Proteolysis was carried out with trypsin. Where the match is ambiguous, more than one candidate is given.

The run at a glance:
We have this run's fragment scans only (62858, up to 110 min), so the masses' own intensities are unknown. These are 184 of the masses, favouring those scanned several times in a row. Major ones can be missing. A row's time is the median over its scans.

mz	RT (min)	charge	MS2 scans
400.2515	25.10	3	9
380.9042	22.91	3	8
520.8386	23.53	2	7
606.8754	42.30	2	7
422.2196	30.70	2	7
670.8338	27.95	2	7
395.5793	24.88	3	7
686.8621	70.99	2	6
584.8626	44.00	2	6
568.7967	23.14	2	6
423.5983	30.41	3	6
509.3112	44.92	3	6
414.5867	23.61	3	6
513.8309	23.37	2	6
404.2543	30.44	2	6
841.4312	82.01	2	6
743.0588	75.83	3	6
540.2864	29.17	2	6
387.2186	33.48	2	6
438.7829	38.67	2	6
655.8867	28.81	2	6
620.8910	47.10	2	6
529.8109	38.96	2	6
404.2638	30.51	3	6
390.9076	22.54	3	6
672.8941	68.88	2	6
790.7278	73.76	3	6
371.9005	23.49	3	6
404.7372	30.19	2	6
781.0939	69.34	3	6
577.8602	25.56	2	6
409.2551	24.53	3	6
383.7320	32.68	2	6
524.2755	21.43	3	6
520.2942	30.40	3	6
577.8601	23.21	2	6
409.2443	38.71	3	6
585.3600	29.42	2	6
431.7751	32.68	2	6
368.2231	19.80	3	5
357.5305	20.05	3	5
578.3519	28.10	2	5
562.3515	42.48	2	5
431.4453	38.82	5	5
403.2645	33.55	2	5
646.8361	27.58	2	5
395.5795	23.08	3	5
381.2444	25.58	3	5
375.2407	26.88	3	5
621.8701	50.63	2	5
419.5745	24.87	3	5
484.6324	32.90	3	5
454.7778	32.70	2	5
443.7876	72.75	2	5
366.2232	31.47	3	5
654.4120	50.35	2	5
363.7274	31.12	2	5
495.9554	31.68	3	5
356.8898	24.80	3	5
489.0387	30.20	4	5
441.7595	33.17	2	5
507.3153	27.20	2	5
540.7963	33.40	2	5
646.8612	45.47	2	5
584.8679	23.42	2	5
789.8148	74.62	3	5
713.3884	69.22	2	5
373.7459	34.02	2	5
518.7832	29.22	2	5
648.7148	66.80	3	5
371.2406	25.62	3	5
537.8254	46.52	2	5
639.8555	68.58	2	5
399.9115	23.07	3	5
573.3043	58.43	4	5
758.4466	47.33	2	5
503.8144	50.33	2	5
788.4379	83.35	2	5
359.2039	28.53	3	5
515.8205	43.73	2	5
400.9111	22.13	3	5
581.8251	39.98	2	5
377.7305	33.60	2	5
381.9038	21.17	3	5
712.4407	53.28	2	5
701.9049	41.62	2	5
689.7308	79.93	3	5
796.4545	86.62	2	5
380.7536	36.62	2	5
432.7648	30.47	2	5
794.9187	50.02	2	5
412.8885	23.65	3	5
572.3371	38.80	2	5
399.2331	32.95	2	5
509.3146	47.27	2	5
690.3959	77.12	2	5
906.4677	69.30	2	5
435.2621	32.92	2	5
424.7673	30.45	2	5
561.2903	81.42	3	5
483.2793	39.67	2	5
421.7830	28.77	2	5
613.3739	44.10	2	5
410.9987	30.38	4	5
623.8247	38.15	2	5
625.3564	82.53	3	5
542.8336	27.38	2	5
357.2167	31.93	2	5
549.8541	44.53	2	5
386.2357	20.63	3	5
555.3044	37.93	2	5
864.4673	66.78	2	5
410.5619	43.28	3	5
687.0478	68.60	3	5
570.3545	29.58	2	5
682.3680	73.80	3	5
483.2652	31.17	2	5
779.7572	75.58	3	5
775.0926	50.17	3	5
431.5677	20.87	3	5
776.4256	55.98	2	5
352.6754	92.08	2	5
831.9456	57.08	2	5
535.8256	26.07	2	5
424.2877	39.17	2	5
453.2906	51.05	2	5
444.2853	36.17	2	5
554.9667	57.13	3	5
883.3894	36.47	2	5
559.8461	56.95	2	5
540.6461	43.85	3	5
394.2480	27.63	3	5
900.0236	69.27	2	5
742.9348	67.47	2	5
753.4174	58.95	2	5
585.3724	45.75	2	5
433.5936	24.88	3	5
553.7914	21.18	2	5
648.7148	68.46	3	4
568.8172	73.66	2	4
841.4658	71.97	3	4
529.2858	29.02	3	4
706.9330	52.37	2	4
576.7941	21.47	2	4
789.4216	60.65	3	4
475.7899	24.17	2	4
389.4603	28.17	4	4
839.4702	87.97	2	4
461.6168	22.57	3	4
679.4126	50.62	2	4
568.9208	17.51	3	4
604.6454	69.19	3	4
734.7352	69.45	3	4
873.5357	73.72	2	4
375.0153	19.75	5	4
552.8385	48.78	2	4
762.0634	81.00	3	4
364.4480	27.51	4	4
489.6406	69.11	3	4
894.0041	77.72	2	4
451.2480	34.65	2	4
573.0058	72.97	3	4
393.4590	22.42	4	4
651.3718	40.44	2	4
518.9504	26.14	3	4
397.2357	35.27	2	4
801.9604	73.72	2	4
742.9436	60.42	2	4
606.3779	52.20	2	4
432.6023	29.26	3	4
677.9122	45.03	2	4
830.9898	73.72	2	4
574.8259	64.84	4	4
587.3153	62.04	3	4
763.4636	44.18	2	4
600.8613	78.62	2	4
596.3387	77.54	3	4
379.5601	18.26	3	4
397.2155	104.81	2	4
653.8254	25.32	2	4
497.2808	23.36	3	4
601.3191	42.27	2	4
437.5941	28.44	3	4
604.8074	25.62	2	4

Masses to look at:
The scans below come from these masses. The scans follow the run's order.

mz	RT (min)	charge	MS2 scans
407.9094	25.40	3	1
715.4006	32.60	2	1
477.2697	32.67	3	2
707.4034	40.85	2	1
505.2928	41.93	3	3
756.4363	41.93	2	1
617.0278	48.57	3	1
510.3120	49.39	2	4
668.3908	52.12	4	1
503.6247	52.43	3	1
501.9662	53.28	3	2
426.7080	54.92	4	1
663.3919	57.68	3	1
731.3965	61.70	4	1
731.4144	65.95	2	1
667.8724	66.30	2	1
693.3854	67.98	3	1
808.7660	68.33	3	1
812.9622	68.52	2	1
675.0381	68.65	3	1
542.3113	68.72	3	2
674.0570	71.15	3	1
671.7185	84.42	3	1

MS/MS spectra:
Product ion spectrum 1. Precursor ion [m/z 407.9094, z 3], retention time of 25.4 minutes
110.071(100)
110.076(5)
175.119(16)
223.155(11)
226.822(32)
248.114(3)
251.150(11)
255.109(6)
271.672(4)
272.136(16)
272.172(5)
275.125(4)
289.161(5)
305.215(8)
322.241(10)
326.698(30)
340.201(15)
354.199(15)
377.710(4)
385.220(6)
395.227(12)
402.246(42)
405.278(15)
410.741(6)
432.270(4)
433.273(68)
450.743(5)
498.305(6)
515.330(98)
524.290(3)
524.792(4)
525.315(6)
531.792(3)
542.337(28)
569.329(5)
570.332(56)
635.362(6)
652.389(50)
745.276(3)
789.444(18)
Peptide: (+304.21)-QHHLLNR
Confidence: 99%
Fragment ions: 175.119 = y1 +R; 289.161 = y2 +N; 402.246 = y3 +L; 515.330 = y4 +L; 652.389 = y5 +H; 326.698 = y5^2+; 789.444 = y6 +H; 395.227 = y6^2+; 433.273 = b1 +(+304.21)-Q; 570.332 = b2 +H; 354.199 = b3^2+ +H; 410.741 = b4^2+ +L; 272.136 = y2-NH3; 385.220 = y3-NH3; 498.305 = y4-NH3; 635.362 = y5-NH3; 405.278 = a1; 542.337 = a2; 223.155 = int(HL-CO); 251.150 = int(HL); 275.125 = int(HH); 110.071 = imm. H; 305.215 = intact tag

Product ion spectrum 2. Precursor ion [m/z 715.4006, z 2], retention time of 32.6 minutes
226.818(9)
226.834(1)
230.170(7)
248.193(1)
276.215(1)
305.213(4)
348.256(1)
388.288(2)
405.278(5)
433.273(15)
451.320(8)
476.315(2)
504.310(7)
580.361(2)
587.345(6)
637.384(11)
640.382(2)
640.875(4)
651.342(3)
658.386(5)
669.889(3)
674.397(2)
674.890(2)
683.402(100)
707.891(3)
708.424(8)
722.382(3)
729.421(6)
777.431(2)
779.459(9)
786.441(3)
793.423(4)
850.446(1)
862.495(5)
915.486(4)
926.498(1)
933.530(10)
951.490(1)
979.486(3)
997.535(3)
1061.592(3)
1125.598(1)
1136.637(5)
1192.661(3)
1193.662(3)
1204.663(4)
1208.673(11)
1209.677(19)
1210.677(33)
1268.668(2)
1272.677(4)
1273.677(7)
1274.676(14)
Peptide: (+304.21)-QAM(+15.99)AAGEK(+304.21)
Confidence: 98%
Fragment ions: 451.320 = y1 +K(+304.21); 580.361 = y2 +E; 637.384 = y3 +G; 708.424 = y4 +A; 779.459 = y5 +A; 926.498 = y6 +M(+15.99); 997.535 = y7 +A; 433.273 = b1 +(+304.21)-Q; 504.310 = b2 +A; 651.342 = b3 +M(+15.99); 722.382 = b4 +A; 793.423 = b5 +A; 850.446 = b6 +G; 979.486 = b7 +E; 862.495 = y6-CH4SO; 933.530 = y7-CH4SO; 587.345 = b3-CH4SO; 658.386 = b4-CH4SO; 729.421 = b5-CH4SO; 786.441 = b6-CH4SO; 915.486 = b7-CH4SO; 405.278 = a1; 476.315 = a2; 951.490 = a7; 683.402 = precursor-CH4SO^2+; 305.213 = intact tag

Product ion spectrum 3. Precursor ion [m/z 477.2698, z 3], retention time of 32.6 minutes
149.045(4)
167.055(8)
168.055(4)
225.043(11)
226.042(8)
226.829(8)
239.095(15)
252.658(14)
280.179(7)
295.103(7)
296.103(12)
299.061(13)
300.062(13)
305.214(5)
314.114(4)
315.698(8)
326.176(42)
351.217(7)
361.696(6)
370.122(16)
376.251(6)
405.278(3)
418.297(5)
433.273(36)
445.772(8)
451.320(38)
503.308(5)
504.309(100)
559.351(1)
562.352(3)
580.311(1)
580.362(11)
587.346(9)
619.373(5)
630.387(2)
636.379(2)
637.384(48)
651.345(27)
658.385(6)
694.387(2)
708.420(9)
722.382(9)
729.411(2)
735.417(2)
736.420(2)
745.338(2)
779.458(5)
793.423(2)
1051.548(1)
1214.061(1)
Same neutral mass as scan 2, in a different charge state and at about the same time. Shared peaks include scan 2's b3, b4, b5, y1, y2, y3, y4 and y5.
Peptide: (+304.21)-QAM(+15.99)AAGEK(+304.21)
Confidence: 99%
Fragment ions: 451.320 = y1 +K(+304.21); 580.362 = y2 +E; 637.384 = y3 +G; 708.420 = y4 +A; 779.458 = y5 +A; 433.273 = b1 +(+304.21)-Q; 504.309 = b2 +A; 651.345 = b3 +M(+15.99); 722.382 = b4 +A; 793.423 = b5 +A; 562.352 = y2-H2O; 619.373 = y3-H2O; 587.346 = b3-CH4SO; 658.385 = b4-CH4SO; 405.278 = a1; 694.387 = a4; 305.214 = intact tag

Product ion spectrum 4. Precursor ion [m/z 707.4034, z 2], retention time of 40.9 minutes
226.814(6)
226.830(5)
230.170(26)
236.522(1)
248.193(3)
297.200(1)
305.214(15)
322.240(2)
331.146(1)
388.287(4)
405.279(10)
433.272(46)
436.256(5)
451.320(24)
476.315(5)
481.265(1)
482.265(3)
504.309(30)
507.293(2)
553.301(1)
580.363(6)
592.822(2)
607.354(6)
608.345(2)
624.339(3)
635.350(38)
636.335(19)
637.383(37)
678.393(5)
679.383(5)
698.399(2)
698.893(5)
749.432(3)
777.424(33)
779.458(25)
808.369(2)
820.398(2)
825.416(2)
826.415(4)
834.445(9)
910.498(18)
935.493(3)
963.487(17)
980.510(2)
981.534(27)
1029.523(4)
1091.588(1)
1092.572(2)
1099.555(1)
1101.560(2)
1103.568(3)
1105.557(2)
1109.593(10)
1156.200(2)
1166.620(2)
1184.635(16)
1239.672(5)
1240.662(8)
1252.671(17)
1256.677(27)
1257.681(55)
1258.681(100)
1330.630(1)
Against scan 2, the neutral mass is about 15.99 Da lighter. Shared peaks include that scan's b1, b2, y1, y2, y3 and y5. Moved by the same mass: that scan's b3 to 635.350, b5 to 777.424, b6 to 834.445, b7 to 963.487, y6 to 910.498.
Peptide: (+304.21)-QAMAAGEK(+304.21)
Confidence: 99%
Fragment ions: 451.320 = y1 +K(+304.21); 580.363 = y2 +E; 637.383 = y3 +G; 779.458 = y5 +AA; 910.498 = y6 +M; 981.534 = y7 +A; 433.272 = b1 +(+304.21)-Q; 504.309 = b2 +A; 635.350 = b3 +M; 777.424 = b5 +AA; 834.445 = b6 +G; 963.487 = b7 +E; 482.265 = y7-H2O^2+; 405.279 = a1; 476.315 = a2; 607.354 = a3; 749.432 = a5; 935.493 = a7; 698.399 = precursor-H2O^2+; 698.893 = precursor-NH3^2+; 305.214 = intact tag

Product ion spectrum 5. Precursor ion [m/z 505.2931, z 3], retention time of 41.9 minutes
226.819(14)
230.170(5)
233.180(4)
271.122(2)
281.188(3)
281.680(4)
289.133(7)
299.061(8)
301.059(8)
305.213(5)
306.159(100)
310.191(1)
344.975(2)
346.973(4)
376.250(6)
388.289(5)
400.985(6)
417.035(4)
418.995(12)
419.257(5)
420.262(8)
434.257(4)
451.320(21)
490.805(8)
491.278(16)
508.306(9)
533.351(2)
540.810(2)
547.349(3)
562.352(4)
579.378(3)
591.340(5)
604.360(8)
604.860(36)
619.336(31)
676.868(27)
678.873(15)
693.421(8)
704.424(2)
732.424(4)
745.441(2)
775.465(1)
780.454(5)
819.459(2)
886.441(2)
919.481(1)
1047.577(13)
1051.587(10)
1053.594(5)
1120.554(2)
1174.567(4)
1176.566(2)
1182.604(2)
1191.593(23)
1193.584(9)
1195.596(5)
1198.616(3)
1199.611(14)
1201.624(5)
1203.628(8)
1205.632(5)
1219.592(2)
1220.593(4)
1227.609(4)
Peptide: (+304.21)-ADQLSGGQK(+304.21) via the M+2 peak
Confidence: 90%
Fragment ions: 451.320 = y1 +K(+304.21); 579.378 = y2 +Q; 693.421 = y4 +GG; 780.454 = y5 +S; 376.250 = b1 +(+304.21)-A; 491.278 = b2 +D; 619.336 = b3 +Q; 732.424 = b4 +L; 819.459 = b5 +S; 562.352 = y2-NH3; 281.680 = y2-NH3^2+; 310.191 = y3-NH3^2+; 591.340 = a3; 704.424 = a4; 305.213 = intact tag

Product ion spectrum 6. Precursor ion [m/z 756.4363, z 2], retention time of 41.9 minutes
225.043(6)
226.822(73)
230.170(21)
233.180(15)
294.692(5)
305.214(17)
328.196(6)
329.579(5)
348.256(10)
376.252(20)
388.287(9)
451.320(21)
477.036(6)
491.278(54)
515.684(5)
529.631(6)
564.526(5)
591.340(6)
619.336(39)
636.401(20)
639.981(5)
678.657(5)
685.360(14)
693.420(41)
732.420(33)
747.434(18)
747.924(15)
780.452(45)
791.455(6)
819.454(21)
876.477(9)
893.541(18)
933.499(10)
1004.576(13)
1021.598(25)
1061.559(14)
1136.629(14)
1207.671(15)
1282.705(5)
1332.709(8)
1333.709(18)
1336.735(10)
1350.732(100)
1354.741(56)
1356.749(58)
Peptide: (+304.21)-ADQLSGGQK(+304.21)
Confidence: 99%
Fragment ions: 451.320 = y1 +K(+304.21); 636.401 = y3 +GQ; 693.420 = y4 +G; 780.452 = y5 +S; 893.541 = y6 +L; 1021.598 = y7 +Q; 1136.629 = y8 +D; 376.252 = b1 +(+304.21)-A; 491.278 = b2 +D; 619.336 = b3 +Q; 732.420 = b4 +L; 819.454 = b5 +S; 876.477 = b6 +G; 933.499 = b7 +G; 1061.559 = b8 +Q; 1004.576 = y7-NH3; 348.256 = a1; 591.340 = a3; 791.455 = a5; 747.434 = precursor-H2O^2+; 747.924 = precursor-NH3^2+; 305.214 = intact tag

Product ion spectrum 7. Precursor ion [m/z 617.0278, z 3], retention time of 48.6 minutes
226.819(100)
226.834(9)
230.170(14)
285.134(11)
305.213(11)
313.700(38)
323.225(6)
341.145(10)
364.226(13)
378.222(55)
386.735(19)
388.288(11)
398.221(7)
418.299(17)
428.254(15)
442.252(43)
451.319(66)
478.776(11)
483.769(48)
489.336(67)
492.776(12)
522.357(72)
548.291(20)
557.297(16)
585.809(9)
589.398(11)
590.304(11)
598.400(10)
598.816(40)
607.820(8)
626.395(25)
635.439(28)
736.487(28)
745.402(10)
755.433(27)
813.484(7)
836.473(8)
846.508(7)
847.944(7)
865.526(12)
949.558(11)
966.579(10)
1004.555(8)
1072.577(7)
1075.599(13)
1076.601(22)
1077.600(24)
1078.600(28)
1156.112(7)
Peptide: (+304.21)-LAHEQTETLAK(+304.21)
Confidence: 99%
Fragment ions: 451.319 = y1 +K(+304.21); 522.357 = y2 +A; 635.439 = y3 +L; 736.487 = y4 +T; 865.526 = y5 +E; 966.579 = y6 +T; 418.299 = b1 +(+304.21)-L; 489.336 = b2 +A; 626.395 = b3 +H; 313.700 = b3^2+; 755.433 = b4 +E; 378.222 = b4^2+; 442.252 = b5^2+ +Q; 492.776 = b6^2+ +T; 557.297 = b7^2+ +E; 607.820 = b8^2+ +T; 949.558 = y6-NH3; 483.769 = b6-H2O^2+; 548.291 = b7-H2O^2+; 598.816 = b8-H2O^2+; 598.400 = a3; 305.213 = intact tag

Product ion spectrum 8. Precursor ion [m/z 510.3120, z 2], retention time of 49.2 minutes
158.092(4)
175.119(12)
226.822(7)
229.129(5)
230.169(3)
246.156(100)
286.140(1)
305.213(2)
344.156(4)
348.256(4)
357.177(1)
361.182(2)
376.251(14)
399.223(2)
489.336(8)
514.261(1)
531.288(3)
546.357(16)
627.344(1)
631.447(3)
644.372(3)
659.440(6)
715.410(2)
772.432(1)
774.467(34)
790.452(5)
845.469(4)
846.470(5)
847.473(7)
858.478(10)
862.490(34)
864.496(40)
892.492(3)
Peptide: (+304.21)-ALGIDAR
Confidence: 99%
Fragment ions: 175.119 = y1 +R; 246.156 = y2 +A; 361.182 = y3 +D; 531.288 = y5 +GI; 644.372 = y6 +L; 376.251 = b1 +(+304.21)-A; 489.336 = b2 +L; 546.357 = b3 +G; 659.440 = b4 +I; 774.467 = b5 +D; 158.092 = y1-NH3; 229.129 = y2-NH3; 344.156 = y3-NH3; 514.261 = y5-NH3; 627.344 = y6-NH3; 348.256 = a1; 631.447 = a4; 286.140 = int(GID); 357.177 = int(GIDA); 399.223 = int(LGID); 305.213 = intact tag

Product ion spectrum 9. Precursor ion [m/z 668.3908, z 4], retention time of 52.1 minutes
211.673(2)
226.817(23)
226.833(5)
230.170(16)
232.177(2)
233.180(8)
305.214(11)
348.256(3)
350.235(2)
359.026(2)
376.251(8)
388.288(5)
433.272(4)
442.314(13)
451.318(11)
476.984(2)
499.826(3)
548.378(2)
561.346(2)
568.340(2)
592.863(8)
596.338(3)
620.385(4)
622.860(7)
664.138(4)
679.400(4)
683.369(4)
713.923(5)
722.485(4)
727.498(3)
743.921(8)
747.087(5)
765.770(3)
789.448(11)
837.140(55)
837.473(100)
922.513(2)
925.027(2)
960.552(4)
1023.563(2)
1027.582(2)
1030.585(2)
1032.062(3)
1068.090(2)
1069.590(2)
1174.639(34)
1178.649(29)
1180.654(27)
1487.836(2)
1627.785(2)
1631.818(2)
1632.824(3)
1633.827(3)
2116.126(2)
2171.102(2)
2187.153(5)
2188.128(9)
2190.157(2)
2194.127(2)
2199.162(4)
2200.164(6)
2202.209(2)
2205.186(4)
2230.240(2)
Peptide: (+304.21)-AGYSEK(+304.21)LEGEDK(+304.21)K(+304.21)
Confidence: 99%
Fragment ions: 451.318 = y1 +K(+304.21); 442.314 = y2^2+ +K(+304.21); 499.826 = y3^2+ +D; 592.863 = y5^2+ +GE; 713.923 = y7^2+ +LE; 620.385 = y8^3+ +K(+304.21); 765.770 = y12^3+; 376.251 = b1 +(+304.21)-A; 433.272 = b2 +G; 596.338 = b3 +Y; 683.369 = b4 +S; 622.860 = b6^2+ +EK(+304.21); 679.400 = b7^2+ +L; 743.921 = b8^2+ +E; 2202.209 = b12-H2O; 348.256 = a1; 568.340 = a3; 664.138 = precursor-NH3^4+; 305.214 = intact tag

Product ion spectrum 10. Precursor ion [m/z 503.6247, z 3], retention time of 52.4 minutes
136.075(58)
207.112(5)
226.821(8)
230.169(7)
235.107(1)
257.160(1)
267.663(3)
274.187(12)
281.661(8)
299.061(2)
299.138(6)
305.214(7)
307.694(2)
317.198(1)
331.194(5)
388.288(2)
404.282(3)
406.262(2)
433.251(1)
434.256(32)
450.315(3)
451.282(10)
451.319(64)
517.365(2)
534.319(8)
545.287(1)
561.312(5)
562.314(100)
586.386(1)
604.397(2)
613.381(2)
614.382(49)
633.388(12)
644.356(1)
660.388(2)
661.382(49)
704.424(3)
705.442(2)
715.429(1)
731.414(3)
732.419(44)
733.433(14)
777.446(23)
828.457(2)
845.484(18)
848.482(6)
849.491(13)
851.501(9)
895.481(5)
Peptide: (+304.21)-EQVAYYK(+304.21)
Confidence: 99%
Fragment ions: 451.319 = y1 +K(+304.21); 614.382 = y2 +Y; 307.694 = y2^2+; 777.446 = y3 +Y; 848.482 = y4 +A; 434.256 = b1 +(+304.21)-E; 562.314 = b2 +Q; 661.382 = b3 +V; 732.419 = b4 +A; 895.481 = b5 +Y; 545.287 = b2-NH3; 644.356 = b3-NH3; 406.262 = a1; 534.319 = a2; 633.388 = a3; 704.424 = a4; 207.112 = int(AY-CO); 235.107 = int(AY); 136.075 = imm. Y; 305.214 = intact tag

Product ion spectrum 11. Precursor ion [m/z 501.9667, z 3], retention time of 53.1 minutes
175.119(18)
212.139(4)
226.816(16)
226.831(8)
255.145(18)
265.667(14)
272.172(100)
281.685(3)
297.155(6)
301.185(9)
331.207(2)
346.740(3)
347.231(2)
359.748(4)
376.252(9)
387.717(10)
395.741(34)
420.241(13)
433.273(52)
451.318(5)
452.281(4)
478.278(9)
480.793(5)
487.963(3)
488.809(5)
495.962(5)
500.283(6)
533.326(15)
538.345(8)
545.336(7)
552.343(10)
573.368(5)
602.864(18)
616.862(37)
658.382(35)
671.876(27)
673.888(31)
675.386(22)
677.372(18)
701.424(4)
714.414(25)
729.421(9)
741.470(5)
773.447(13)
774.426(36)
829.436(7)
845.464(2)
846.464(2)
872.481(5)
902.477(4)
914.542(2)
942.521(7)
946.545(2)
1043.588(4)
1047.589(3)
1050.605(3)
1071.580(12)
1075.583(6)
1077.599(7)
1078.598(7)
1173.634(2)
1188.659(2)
Peptide: (+304.21)-TRIDLTVEPR
Confidence: 99%
Fragment ions: 175.119 = y1 +R; 272.172 = y2 +P; 500.283 = y4 +VE; 714.414 = y6 +LT; 829.436 = y7 +D; 942.521 = y8 +I; 281.685 = b2^2+ +(+304.21)-TR; 395.741 = b4^2+ +ID; 452.281 = b5^2+ +L; 552.343 = b7^2+ +TV; 616.862 = b8^2+ +E; 255.145 = y2-NH3; 545.336 = b2-NH3; 773.447 = b4-NH3; 495.962 = precursor-H2O^3+
Likely also present: (+304.21)-AGPAGAPAQFGVR [z=3] - 331.207 = y3; 433.273 = b2; 478.278 = y4; 658.382 = b5; 677.372 = y6; 729.421 = b6; 774.426 = y7; 845.464 = y8

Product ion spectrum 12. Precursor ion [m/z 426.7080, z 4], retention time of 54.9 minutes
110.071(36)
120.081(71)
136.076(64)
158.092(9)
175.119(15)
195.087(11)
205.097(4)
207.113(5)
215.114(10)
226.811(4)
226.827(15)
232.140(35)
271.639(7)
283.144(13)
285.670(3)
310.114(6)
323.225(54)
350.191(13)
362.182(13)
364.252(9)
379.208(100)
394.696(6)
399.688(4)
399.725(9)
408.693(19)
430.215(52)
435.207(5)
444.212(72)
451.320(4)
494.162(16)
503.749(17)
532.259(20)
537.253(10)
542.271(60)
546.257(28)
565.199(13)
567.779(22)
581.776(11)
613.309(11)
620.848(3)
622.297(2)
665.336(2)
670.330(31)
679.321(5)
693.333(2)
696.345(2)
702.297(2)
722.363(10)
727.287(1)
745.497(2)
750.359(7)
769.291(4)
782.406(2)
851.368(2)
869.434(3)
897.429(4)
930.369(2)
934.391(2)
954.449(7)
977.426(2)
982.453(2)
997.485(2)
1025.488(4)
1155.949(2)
Peptide: (+304.21)-HGDDSAFGAYFGR
Confidence: 99%
Fragment ions: 175.119 = y1 +R; 232.140 = y2 +G; 379.208 = y3 +F; 542.271 = y4 +Y; 271.639 = y4^2+; 613.309 = y5 +A; 670.330 = y6 +G; 408.693 = b5^2+; 444.212 = b6^2+ +A; 546.257 = b8^2+ +FG; 581.776 = b9^2+ +A; 158.092 = y1-NH3; 215.114 = y2-NH3; 362.182 = y3-NH3; 399.688 = b5-H2O^2+; 435.207 = b6-H2O^2+; 537.253 = b8-H2O^2+; 205.097 = int(FG); 110.071 = imm. H; 120.081 = imm. F; 136.076 = imm. Y

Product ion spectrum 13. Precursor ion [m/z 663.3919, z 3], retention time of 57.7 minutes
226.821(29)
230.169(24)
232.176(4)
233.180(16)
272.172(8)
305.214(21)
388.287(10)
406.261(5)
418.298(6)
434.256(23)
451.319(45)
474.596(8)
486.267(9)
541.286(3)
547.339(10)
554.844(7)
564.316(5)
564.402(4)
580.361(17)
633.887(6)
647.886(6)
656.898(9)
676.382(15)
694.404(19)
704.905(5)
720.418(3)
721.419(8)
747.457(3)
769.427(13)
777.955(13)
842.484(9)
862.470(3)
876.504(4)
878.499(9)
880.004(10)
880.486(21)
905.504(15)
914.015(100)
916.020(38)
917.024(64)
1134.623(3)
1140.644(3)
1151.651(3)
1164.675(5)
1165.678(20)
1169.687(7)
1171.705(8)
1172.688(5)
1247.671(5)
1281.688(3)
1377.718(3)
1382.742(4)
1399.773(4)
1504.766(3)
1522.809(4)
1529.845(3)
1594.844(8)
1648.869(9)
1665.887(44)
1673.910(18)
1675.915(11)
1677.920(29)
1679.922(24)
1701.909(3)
Peptide: (+304.21)-EIEK(+304.21)WNEK(+304.21)
Confidence: 99%
Fragment ions: 451.319 = y1 +K(+304.21); 580.361 = y2 +E; 694.404 = y3 +N; 880.486 = y4 +W; 656.898 = y5^2+ +K(+304.21); 721.419 = y6^2+ +E; 777.955 = y7^2+ +I; 434.256 = b1 +(+304.21)-E; 547.339 = b2 +I; 676.382 = b3 +E; 554.844 = b4^2+ +K(+304.21); 647.886 = b5^2+ +W; 704.905 = b6^2+ +N; 769.427 = b7^2+ +E; 862.470 = y4-H2O; 406.261 = a1; 305.214 = intact tag

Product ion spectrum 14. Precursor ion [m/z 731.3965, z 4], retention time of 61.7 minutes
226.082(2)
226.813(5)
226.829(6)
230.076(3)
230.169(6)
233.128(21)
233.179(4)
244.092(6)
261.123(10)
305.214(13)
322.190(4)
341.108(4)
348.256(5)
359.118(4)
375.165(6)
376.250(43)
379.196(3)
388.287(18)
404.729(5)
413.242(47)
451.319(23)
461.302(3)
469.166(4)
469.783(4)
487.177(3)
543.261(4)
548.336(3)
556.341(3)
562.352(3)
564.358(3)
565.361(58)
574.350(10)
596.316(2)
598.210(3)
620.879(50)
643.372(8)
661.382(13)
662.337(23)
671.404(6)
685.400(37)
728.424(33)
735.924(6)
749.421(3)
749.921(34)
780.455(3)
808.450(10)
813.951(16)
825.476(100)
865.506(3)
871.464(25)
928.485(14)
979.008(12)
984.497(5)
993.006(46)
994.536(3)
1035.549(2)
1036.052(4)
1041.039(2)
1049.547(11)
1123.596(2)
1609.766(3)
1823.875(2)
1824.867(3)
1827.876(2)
Peptide: (+304.21)-APTSFK(+304.21)EEQDNELPYNK(+304.21)
Confidence: 99%
Fragment ions: 451.319 = y1 +K(+304.21); 565.361 = y2 +N; 728.424 = y3 +Y; 825.476 = y4 +P; 413.242 = y4^2+; 469.783 = y5^2+ +L; 376.250 = b1 +(+304.21)-A; 574.350 = b3 +PT; 661.382 = b4 +S; 808.450 = b5 +F; 620.879 = b6^2+ +K(+304.21); 685.400 = b7^2+ +E; 749.921 = b8^2+ +E; 813.951 = b9^2+ +Q; 871.464 = b10^2+ +D; 928.485 = b11^2+ +N; 993.006 = b12^2+ +E; 1049.547 = b13^2+ +L; 548.336 = y2-NH3; 404.729 = y4-NH3^2+; 556.341 = b3-H2O; 643.372 = b4-H2O; 984.497 = b12-NH3^2+; 1041.039 = b13-NH3^2+; 348.256 = a1; 780.455 = a5; 230.076 = int(DN); 233.128 = int(PY-CO); 244.092 = int(QD); 261.123 = int(PY); 341.108 = int(DNE-H2O); 359.118 = int(DNE); 375.165 = int(PYN); 487.177 = int(EQDN); 562.352 = int(K(+304.21)E); 865.506 = int(PTSFK(+304.21)); 305.214 = intact tag

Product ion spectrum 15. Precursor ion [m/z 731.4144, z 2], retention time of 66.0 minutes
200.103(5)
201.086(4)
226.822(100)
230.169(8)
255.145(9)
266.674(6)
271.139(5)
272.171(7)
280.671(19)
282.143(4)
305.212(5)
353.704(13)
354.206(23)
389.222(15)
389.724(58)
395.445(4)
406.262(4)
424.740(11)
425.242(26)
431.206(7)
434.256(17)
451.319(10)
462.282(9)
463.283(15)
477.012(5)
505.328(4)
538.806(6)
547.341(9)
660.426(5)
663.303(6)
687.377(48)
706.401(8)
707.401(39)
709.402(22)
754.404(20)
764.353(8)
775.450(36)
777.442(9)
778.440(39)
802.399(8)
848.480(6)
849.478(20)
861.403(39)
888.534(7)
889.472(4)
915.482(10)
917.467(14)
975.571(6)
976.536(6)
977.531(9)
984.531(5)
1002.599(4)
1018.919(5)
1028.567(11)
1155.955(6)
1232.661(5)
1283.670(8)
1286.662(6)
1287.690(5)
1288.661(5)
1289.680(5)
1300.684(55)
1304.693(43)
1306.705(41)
Peptide: (+304.21)-EILDLSNTPR
Confidence: 99%
Fragment ions: 272.171 = y2 +PR; 687.377 = y6; 802.399 = y7 +D; 915.482 = y8 +L; 1028.567 = y9 +I; 434.256 = b1 +(+304.21)-E; 547.341 = b2 +I; 660.426 = b3 +L; 775.450 = b4 +D; 888.534 = b5 +L; 975.571 = b6 +S; 1287.690 = b9 +NTP; 255.145 = y2-NH3; 406.262 = a1; 305.212 = intact tag

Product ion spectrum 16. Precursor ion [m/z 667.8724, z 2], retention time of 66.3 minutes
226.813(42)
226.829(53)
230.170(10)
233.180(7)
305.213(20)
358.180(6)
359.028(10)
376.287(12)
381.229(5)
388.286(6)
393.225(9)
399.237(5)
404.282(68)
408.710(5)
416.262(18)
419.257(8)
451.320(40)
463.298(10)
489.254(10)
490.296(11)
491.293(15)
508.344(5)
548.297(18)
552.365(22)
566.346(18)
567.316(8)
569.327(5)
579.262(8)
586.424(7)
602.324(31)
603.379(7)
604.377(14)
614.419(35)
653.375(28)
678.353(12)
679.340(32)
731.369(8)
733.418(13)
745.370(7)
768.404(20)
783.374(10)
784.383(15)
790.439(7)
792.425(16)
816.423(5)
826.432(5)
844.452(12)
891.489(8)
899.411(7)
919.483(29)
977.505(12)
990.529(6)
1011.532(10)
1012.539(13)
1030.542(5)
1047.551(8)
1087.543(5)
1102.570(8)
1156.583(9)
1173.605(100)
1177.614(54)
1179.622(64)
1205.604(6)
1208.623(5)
Peptide: (+304.21)-WLEGEIQR
Confidence: 98%
Fragment ions: 416.262 = y3 +IQR; 602.324 = y5 +GE; 731.369 = y6 +E; 844.452 = y7 +L; 491.293 = b1 +(+304.21)-W; 604.377 = b2 +L; 733.418 = b3 +E; 790.439 = b4 +G; 919.483 = b5 +E; 399.237 = y3-NH3; 826.432 = y7-H2O; 463.298 = a1; 891.489 = a5; 305.213 = intact tag

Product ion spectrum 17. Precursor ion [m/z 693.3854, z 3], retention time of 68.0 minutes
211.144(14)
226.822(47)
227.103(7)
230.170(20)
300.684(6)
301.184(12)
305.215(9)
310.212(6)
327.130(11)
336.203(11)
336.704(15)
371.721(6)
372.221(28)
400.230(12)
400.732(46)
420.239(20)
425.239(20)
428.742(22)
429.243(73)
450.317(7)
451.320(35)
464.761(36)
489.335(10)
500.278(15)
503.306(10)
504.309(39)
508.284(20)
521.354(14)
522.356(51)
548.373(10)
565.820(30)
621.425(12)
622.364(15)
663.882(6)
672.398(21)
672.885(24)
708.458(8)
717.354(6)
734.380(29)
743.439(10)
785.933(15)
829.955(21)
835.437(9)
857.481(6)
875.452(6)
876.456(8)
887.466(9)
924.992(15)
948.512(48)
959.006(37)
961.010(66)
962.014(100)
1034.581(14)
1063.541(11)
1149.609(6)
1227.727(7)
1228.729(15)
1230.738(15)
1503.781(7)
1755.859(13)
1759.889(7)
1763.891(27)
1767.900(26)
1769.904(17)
Peptide: (+304.21)-DYK(+304.21)DLTPEVSFR
Confidence: 99%
Fragment ions: 508.284 = y4; 734.380 = y6 +PE; 835.437 = y7 +T; 948.512 = y8 +L; 1063.541 = y9 +D; 829.955 = y11^2+ +YK(+304.21); 420.239 = b1 +(+304.21)-D; 565.820 = b4^2+ +YK(+304.21)D; 622.364 = b5^2+ +L; 672.885 = b6^2+ +T; 785.933 = b8^2+ +PE; 717.354 = y6-NH3; 663.882 = b6-H2O^2+; 305.215 = intact tag
Likely also present: (+304.21)-GAAPAAGGAAAGGMPLVDPNDSVAK(+304.21) [z=4] - 451.320 = y1; 504.309 = b3; 522.356 = y2; 621.425 = y3; 672.398 = b5; 708.458 = y4; 743.439 = b6; 857.481 = b8; 1034.581 = y7; 1149.609 = y8

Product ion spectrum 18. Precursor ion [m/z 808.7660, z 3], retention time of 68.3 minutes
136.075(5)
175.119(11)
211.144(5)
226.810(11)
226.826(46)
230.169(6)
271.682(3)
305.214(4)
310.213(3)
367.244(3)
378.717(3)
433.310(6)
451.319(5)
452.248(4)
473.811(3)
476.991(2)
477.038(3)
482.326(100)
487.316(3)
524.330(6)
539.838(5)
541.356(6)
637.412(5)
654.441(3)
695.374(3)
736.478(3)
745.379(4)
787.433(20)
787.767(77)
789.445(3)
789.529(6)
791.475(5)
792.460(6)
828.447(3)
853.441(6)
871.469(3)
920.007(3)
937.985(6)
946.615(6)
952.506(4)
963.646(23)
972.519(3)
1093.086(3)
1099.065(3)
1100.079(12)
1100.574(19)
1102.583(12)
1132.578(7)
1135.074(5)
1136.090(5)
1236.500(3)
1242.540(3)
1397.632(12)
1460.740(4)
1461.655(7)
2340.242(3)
Peptide: (+304.21)-M(+15.99)VGSGTYNSEDPLVLPIRR
Confidence: 90%
Fragment ions: 175.119 = y1 +R; 541.356 = y4 +PIR; 654.441 = y5 +L; 963.646 = y8 +PLV; 482.326 = y8^2+; 539.838 = y9^2+ +D; 452.248 = b1 +(+304.21)-M(+15.99); 695.374 = b4 +VGS; 853.441 = b6 +GT; 1461.655 = b11; 524.330 = y4-NH3; 637.412 = y5-NH3; 736.478 = y6-NH3; 946.615 = y8-NH3; 473.811 = y8-NH3^2+; 828.447 = y14-NH3^2+; 487.316 = b2-CH4SO; 789.445 = b6-CH4SO; 952.506 = b7-CH4SO; 787.433 = precursor-CH4SO^3+; 310.213 = int(PLV); 367.244 = int(PIR); 136.075 = imm. Y; 305.214 = intact tag

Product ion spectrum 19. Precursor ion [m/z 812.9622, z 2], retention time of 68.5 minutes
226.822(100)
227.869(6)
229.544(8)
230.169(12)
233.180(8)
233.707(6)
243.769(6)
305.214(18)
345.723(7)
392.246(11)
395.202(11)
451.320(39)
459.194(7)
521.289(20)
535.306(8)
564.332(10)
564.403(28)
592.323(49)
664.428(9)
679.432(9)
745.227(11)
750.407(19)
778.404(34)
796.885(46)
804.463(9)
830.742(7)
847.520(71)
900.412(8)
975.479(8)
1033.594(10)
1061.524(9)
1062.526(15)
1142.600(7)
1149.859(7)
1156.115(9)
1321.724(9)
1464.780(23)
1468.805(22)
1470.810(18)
Peptide: (+304.21)-SEAWPADLK(+304.21)
Confidence: 99%
Fragment ions: 451.320 = y1 +K(+304.21); 564.403 = y2 +L; 679.432 = y3 +D; 847.520 = y5 +PA; 1033.594 = y6 +W; 392.246 = b1 +(+304.21)-S; 521.289 = b2 +E; 592.323 = b3 +A; 778.404 = b4 +W; 1061.524 = b7 +PAD; 564.332 = a3; 750.407 = a4; 305.214 = intact tag

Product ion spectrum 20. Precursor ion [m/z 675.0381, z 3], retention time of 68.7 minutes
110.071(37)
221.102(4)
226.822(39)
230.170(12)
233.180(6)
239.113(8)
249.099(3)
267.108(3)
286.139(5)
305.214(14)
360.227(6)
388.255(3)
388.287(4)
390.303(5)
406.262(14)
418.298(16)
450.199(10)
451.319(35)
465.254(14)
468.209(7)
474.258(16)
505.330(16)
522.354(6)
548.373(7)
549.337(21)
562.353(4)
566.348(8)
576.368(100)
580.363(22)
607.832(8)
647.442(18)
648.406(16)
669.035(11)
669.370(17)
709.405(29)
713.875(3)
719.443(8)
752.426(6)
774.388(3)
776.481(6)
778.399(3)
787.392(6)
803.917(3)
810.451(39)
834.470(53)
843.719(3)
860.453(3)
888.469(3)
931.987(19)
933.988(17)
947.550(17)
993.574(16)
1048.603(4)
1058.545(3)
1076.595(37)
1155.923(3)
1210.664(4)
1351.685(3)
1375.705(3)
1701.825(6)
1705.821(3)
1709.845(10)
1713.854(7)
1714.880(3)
Peptide: (+304.21)-LMVADLEHTEEK(+304.21)
Confidence: 99%
Fragment ions: 451.319 = y1 +K(+304.21); 580.363 = y2 +E; 709.405 = y3 +E; 810.451 = y4 +T; 474.258 = y5^2+ +H; 1375.705 = y9; 418.298 = b1 +(+304.21)-L; 549.337 = b2 +M; 648.406 = b3 +V; 719.443 = b4 +A; 834.470 = b5 +D; 947.550 = b6 +L; 1076.595 = b7 +E; 562.353 = y2-H2O; 465.254 = y5-H2O^2+; 1058.545 = y6-H2O; 390.303 = a1; 1048.603 = a7; 669.035 = precursor-H2O^3+; 221.102 = int(HT-H2O); 239.113 = int(HT); 249.099 = int(EH-H2O); 267.108 = int(EH); 286.139 = int(VAD); 110.071 = imm. H; 305.214 = intact tag; 669.370 = precursor-H2O^3+ isotope

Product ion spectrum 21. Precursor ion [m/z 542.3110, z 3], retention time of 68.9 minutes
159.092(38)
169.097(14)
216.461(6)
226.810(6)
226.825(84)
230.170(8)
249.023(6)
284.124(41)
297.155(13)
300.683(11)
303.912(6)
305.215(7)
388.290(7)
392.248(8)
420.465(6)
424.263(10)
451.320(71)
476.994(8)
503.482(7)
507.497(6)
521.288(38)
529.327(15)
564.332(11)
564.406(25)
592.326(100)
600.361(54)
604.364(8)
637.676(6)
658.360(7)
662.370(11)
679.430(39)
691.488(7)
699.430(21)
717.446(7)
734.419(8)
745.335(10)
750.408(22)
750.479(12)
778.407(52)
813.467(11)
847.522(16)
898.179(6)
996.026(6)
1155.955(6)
The same neutral mass as scan 19, at another charge and at about the same time. Shared peaks include that scan's b1, b2, b3, b4, y1, y2, y3 and y5.
Peptide: (+304.21)-SEAWPADLK(+304.21)
Confidence: 99%
Fragment ions: 451.320 = y1 +K(+304.21); 564.406 = y2 +L; 679.430 = y3 +D; 847.522 = y5 +PA; 424.263 = y5^2+; 392.248 = b1 +(+304.21)-S; 521.288 = b2 +E; 592.326 = b3 +A; 778.407 = b4 +W; 564.332 = a3; 750.408 = a4; 169.097 = int(PA); 284.124 = int(PAD); 159.092 = imm. W; 305.215 = intact tag

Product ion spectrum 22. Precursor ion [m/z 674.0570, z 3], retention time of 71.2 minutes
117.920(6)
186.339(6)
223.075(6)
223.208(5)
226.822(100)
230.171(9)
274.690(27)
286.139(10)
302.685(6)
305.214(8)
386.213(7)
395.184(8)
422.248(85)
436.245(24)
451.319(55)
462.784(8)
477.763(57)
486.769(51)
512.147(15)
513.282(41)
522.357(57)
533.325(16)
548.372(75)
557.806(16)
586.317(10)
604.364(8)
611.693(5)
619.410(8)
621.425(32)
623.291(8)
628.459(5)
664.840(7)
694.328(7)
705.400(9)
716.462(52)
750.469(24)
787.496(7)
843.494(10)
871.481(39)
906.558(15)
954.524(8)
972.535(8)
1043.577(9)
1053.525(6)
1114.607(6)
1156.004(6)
Peptide: (+304.21)-DIAD(-18.01)AVTAAGVEVAK(+304.21)
Confidence: 85%
Fragment ions: 451.319 = y1 +K(+304.21); 522.357 = y2 +A; 621.425 = y3 +V; 750.469 = y4 +E; 906.558 = y6 +GV; 533.325 = b2 +(+304.21)-DI; 604.364 = b3 +A; 871.481 = b6 +D(-18.01)AV; 972.535 = b7 +T; 1043.577 = b8 +A; 1114.607 = b9 +A; 954.524 = b7-H2O; 843.494 = a6; 286.139 = int(GVE); 305.214 = intact tag

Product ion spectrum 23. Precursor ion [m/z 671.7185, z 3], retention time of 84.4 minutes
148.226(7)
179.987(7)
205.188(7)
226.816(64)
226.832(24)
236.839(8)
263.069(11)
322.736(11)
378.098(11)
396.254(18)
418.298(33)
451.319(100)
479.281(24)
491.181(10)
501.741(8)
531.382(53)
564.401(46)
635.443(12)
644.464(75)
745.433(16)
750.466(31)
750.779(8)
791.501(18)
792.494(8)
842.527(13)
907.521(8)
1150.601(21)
Peptide: (+304.21)-ILLM(+15.99)DDEIDALK(+304.21)
Confidence: 99%
Fragment ions: 451.319 = y1 +K(+304.21); 564.401 = y2 +L; 635.443 = y3 +A; 750.466 = y4 +D; 418.298 = b1 +(+304.21)-I; 531.382 = b2 +L; 644.464 = b3 +L; 791.501 = b4 +M(+15.99); 1150.601 = b7 +DDE; 842.527 = b5-CH4SO; 263.069 = int(M(+15.99)D); 378.098 = int(M(+15.99)DD); 491.181 = int(LM(+15.99)DD)

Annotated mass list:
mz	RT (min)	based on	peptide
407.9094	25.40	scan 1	(+304.21)-QHHLLNR
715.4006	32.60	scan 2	(+304.21)-QAM(+15.99)AAGEK(+304.21)
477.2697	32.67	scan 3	(+304.21)-QAM(+15.99)AAGEK(+304.21)
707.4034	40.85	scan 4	(+304.21)-QAMAAGEK(+304.21)
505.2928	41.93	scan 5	(+304.21)-ADQLSGGQK(+304.21) via the M+2 peak
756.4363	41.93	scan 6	(+304.21)-ADQLSGGQK(+304.21)
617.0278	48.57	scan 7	(+304.21)-LAHEQTETLAK(+304.21)
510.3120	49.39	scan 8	(+304.21)-ALGIDAR
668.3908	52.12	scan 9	(+304.21)-AGYSEK(+304.21)LEGEDK(+304.21)K(+304.21)
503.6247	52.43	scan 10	(+304.21)-EQVAYYK(+304.21)
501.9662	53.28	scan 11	(+304.21)-TRIDLTVEPR
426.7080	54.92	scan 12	(+304.21)-HGDDSAFGAYFGR
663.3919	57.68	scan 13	(+304.21)-EIEK(+304.21)WNEK(+304.21)
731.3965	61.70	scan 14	(+304.21)-APTSFK(+304.21)EEQDNELPYNK(+304.21)
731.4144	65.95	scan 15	(+304.21)-EILDLSNTPR
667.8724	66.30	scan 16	(+304.21)-WLEGEIQR
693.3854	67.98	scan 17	(+304.21)-DYK(+304.21)DLTPEVSFR
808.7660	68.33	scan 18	(+304.21)-M(+15.99)VGSGTYNSEDPLVLPIRR
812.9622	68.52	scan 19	(+304.21)-SEAWPADLK(+304.21)
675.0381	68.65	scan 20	(+304.21)-LMVADLEHTEEK(+304.21)
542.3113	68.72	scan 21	(+304.21)-SEAWPADLK(+304.21)
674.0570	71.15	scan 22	(+304.21)-DIAD(-18.01)AVTAAGVEVAK(+304.21)
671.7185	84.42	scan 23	(+304.21)-ILLM(+15.99)DDEIDALK(+304.21)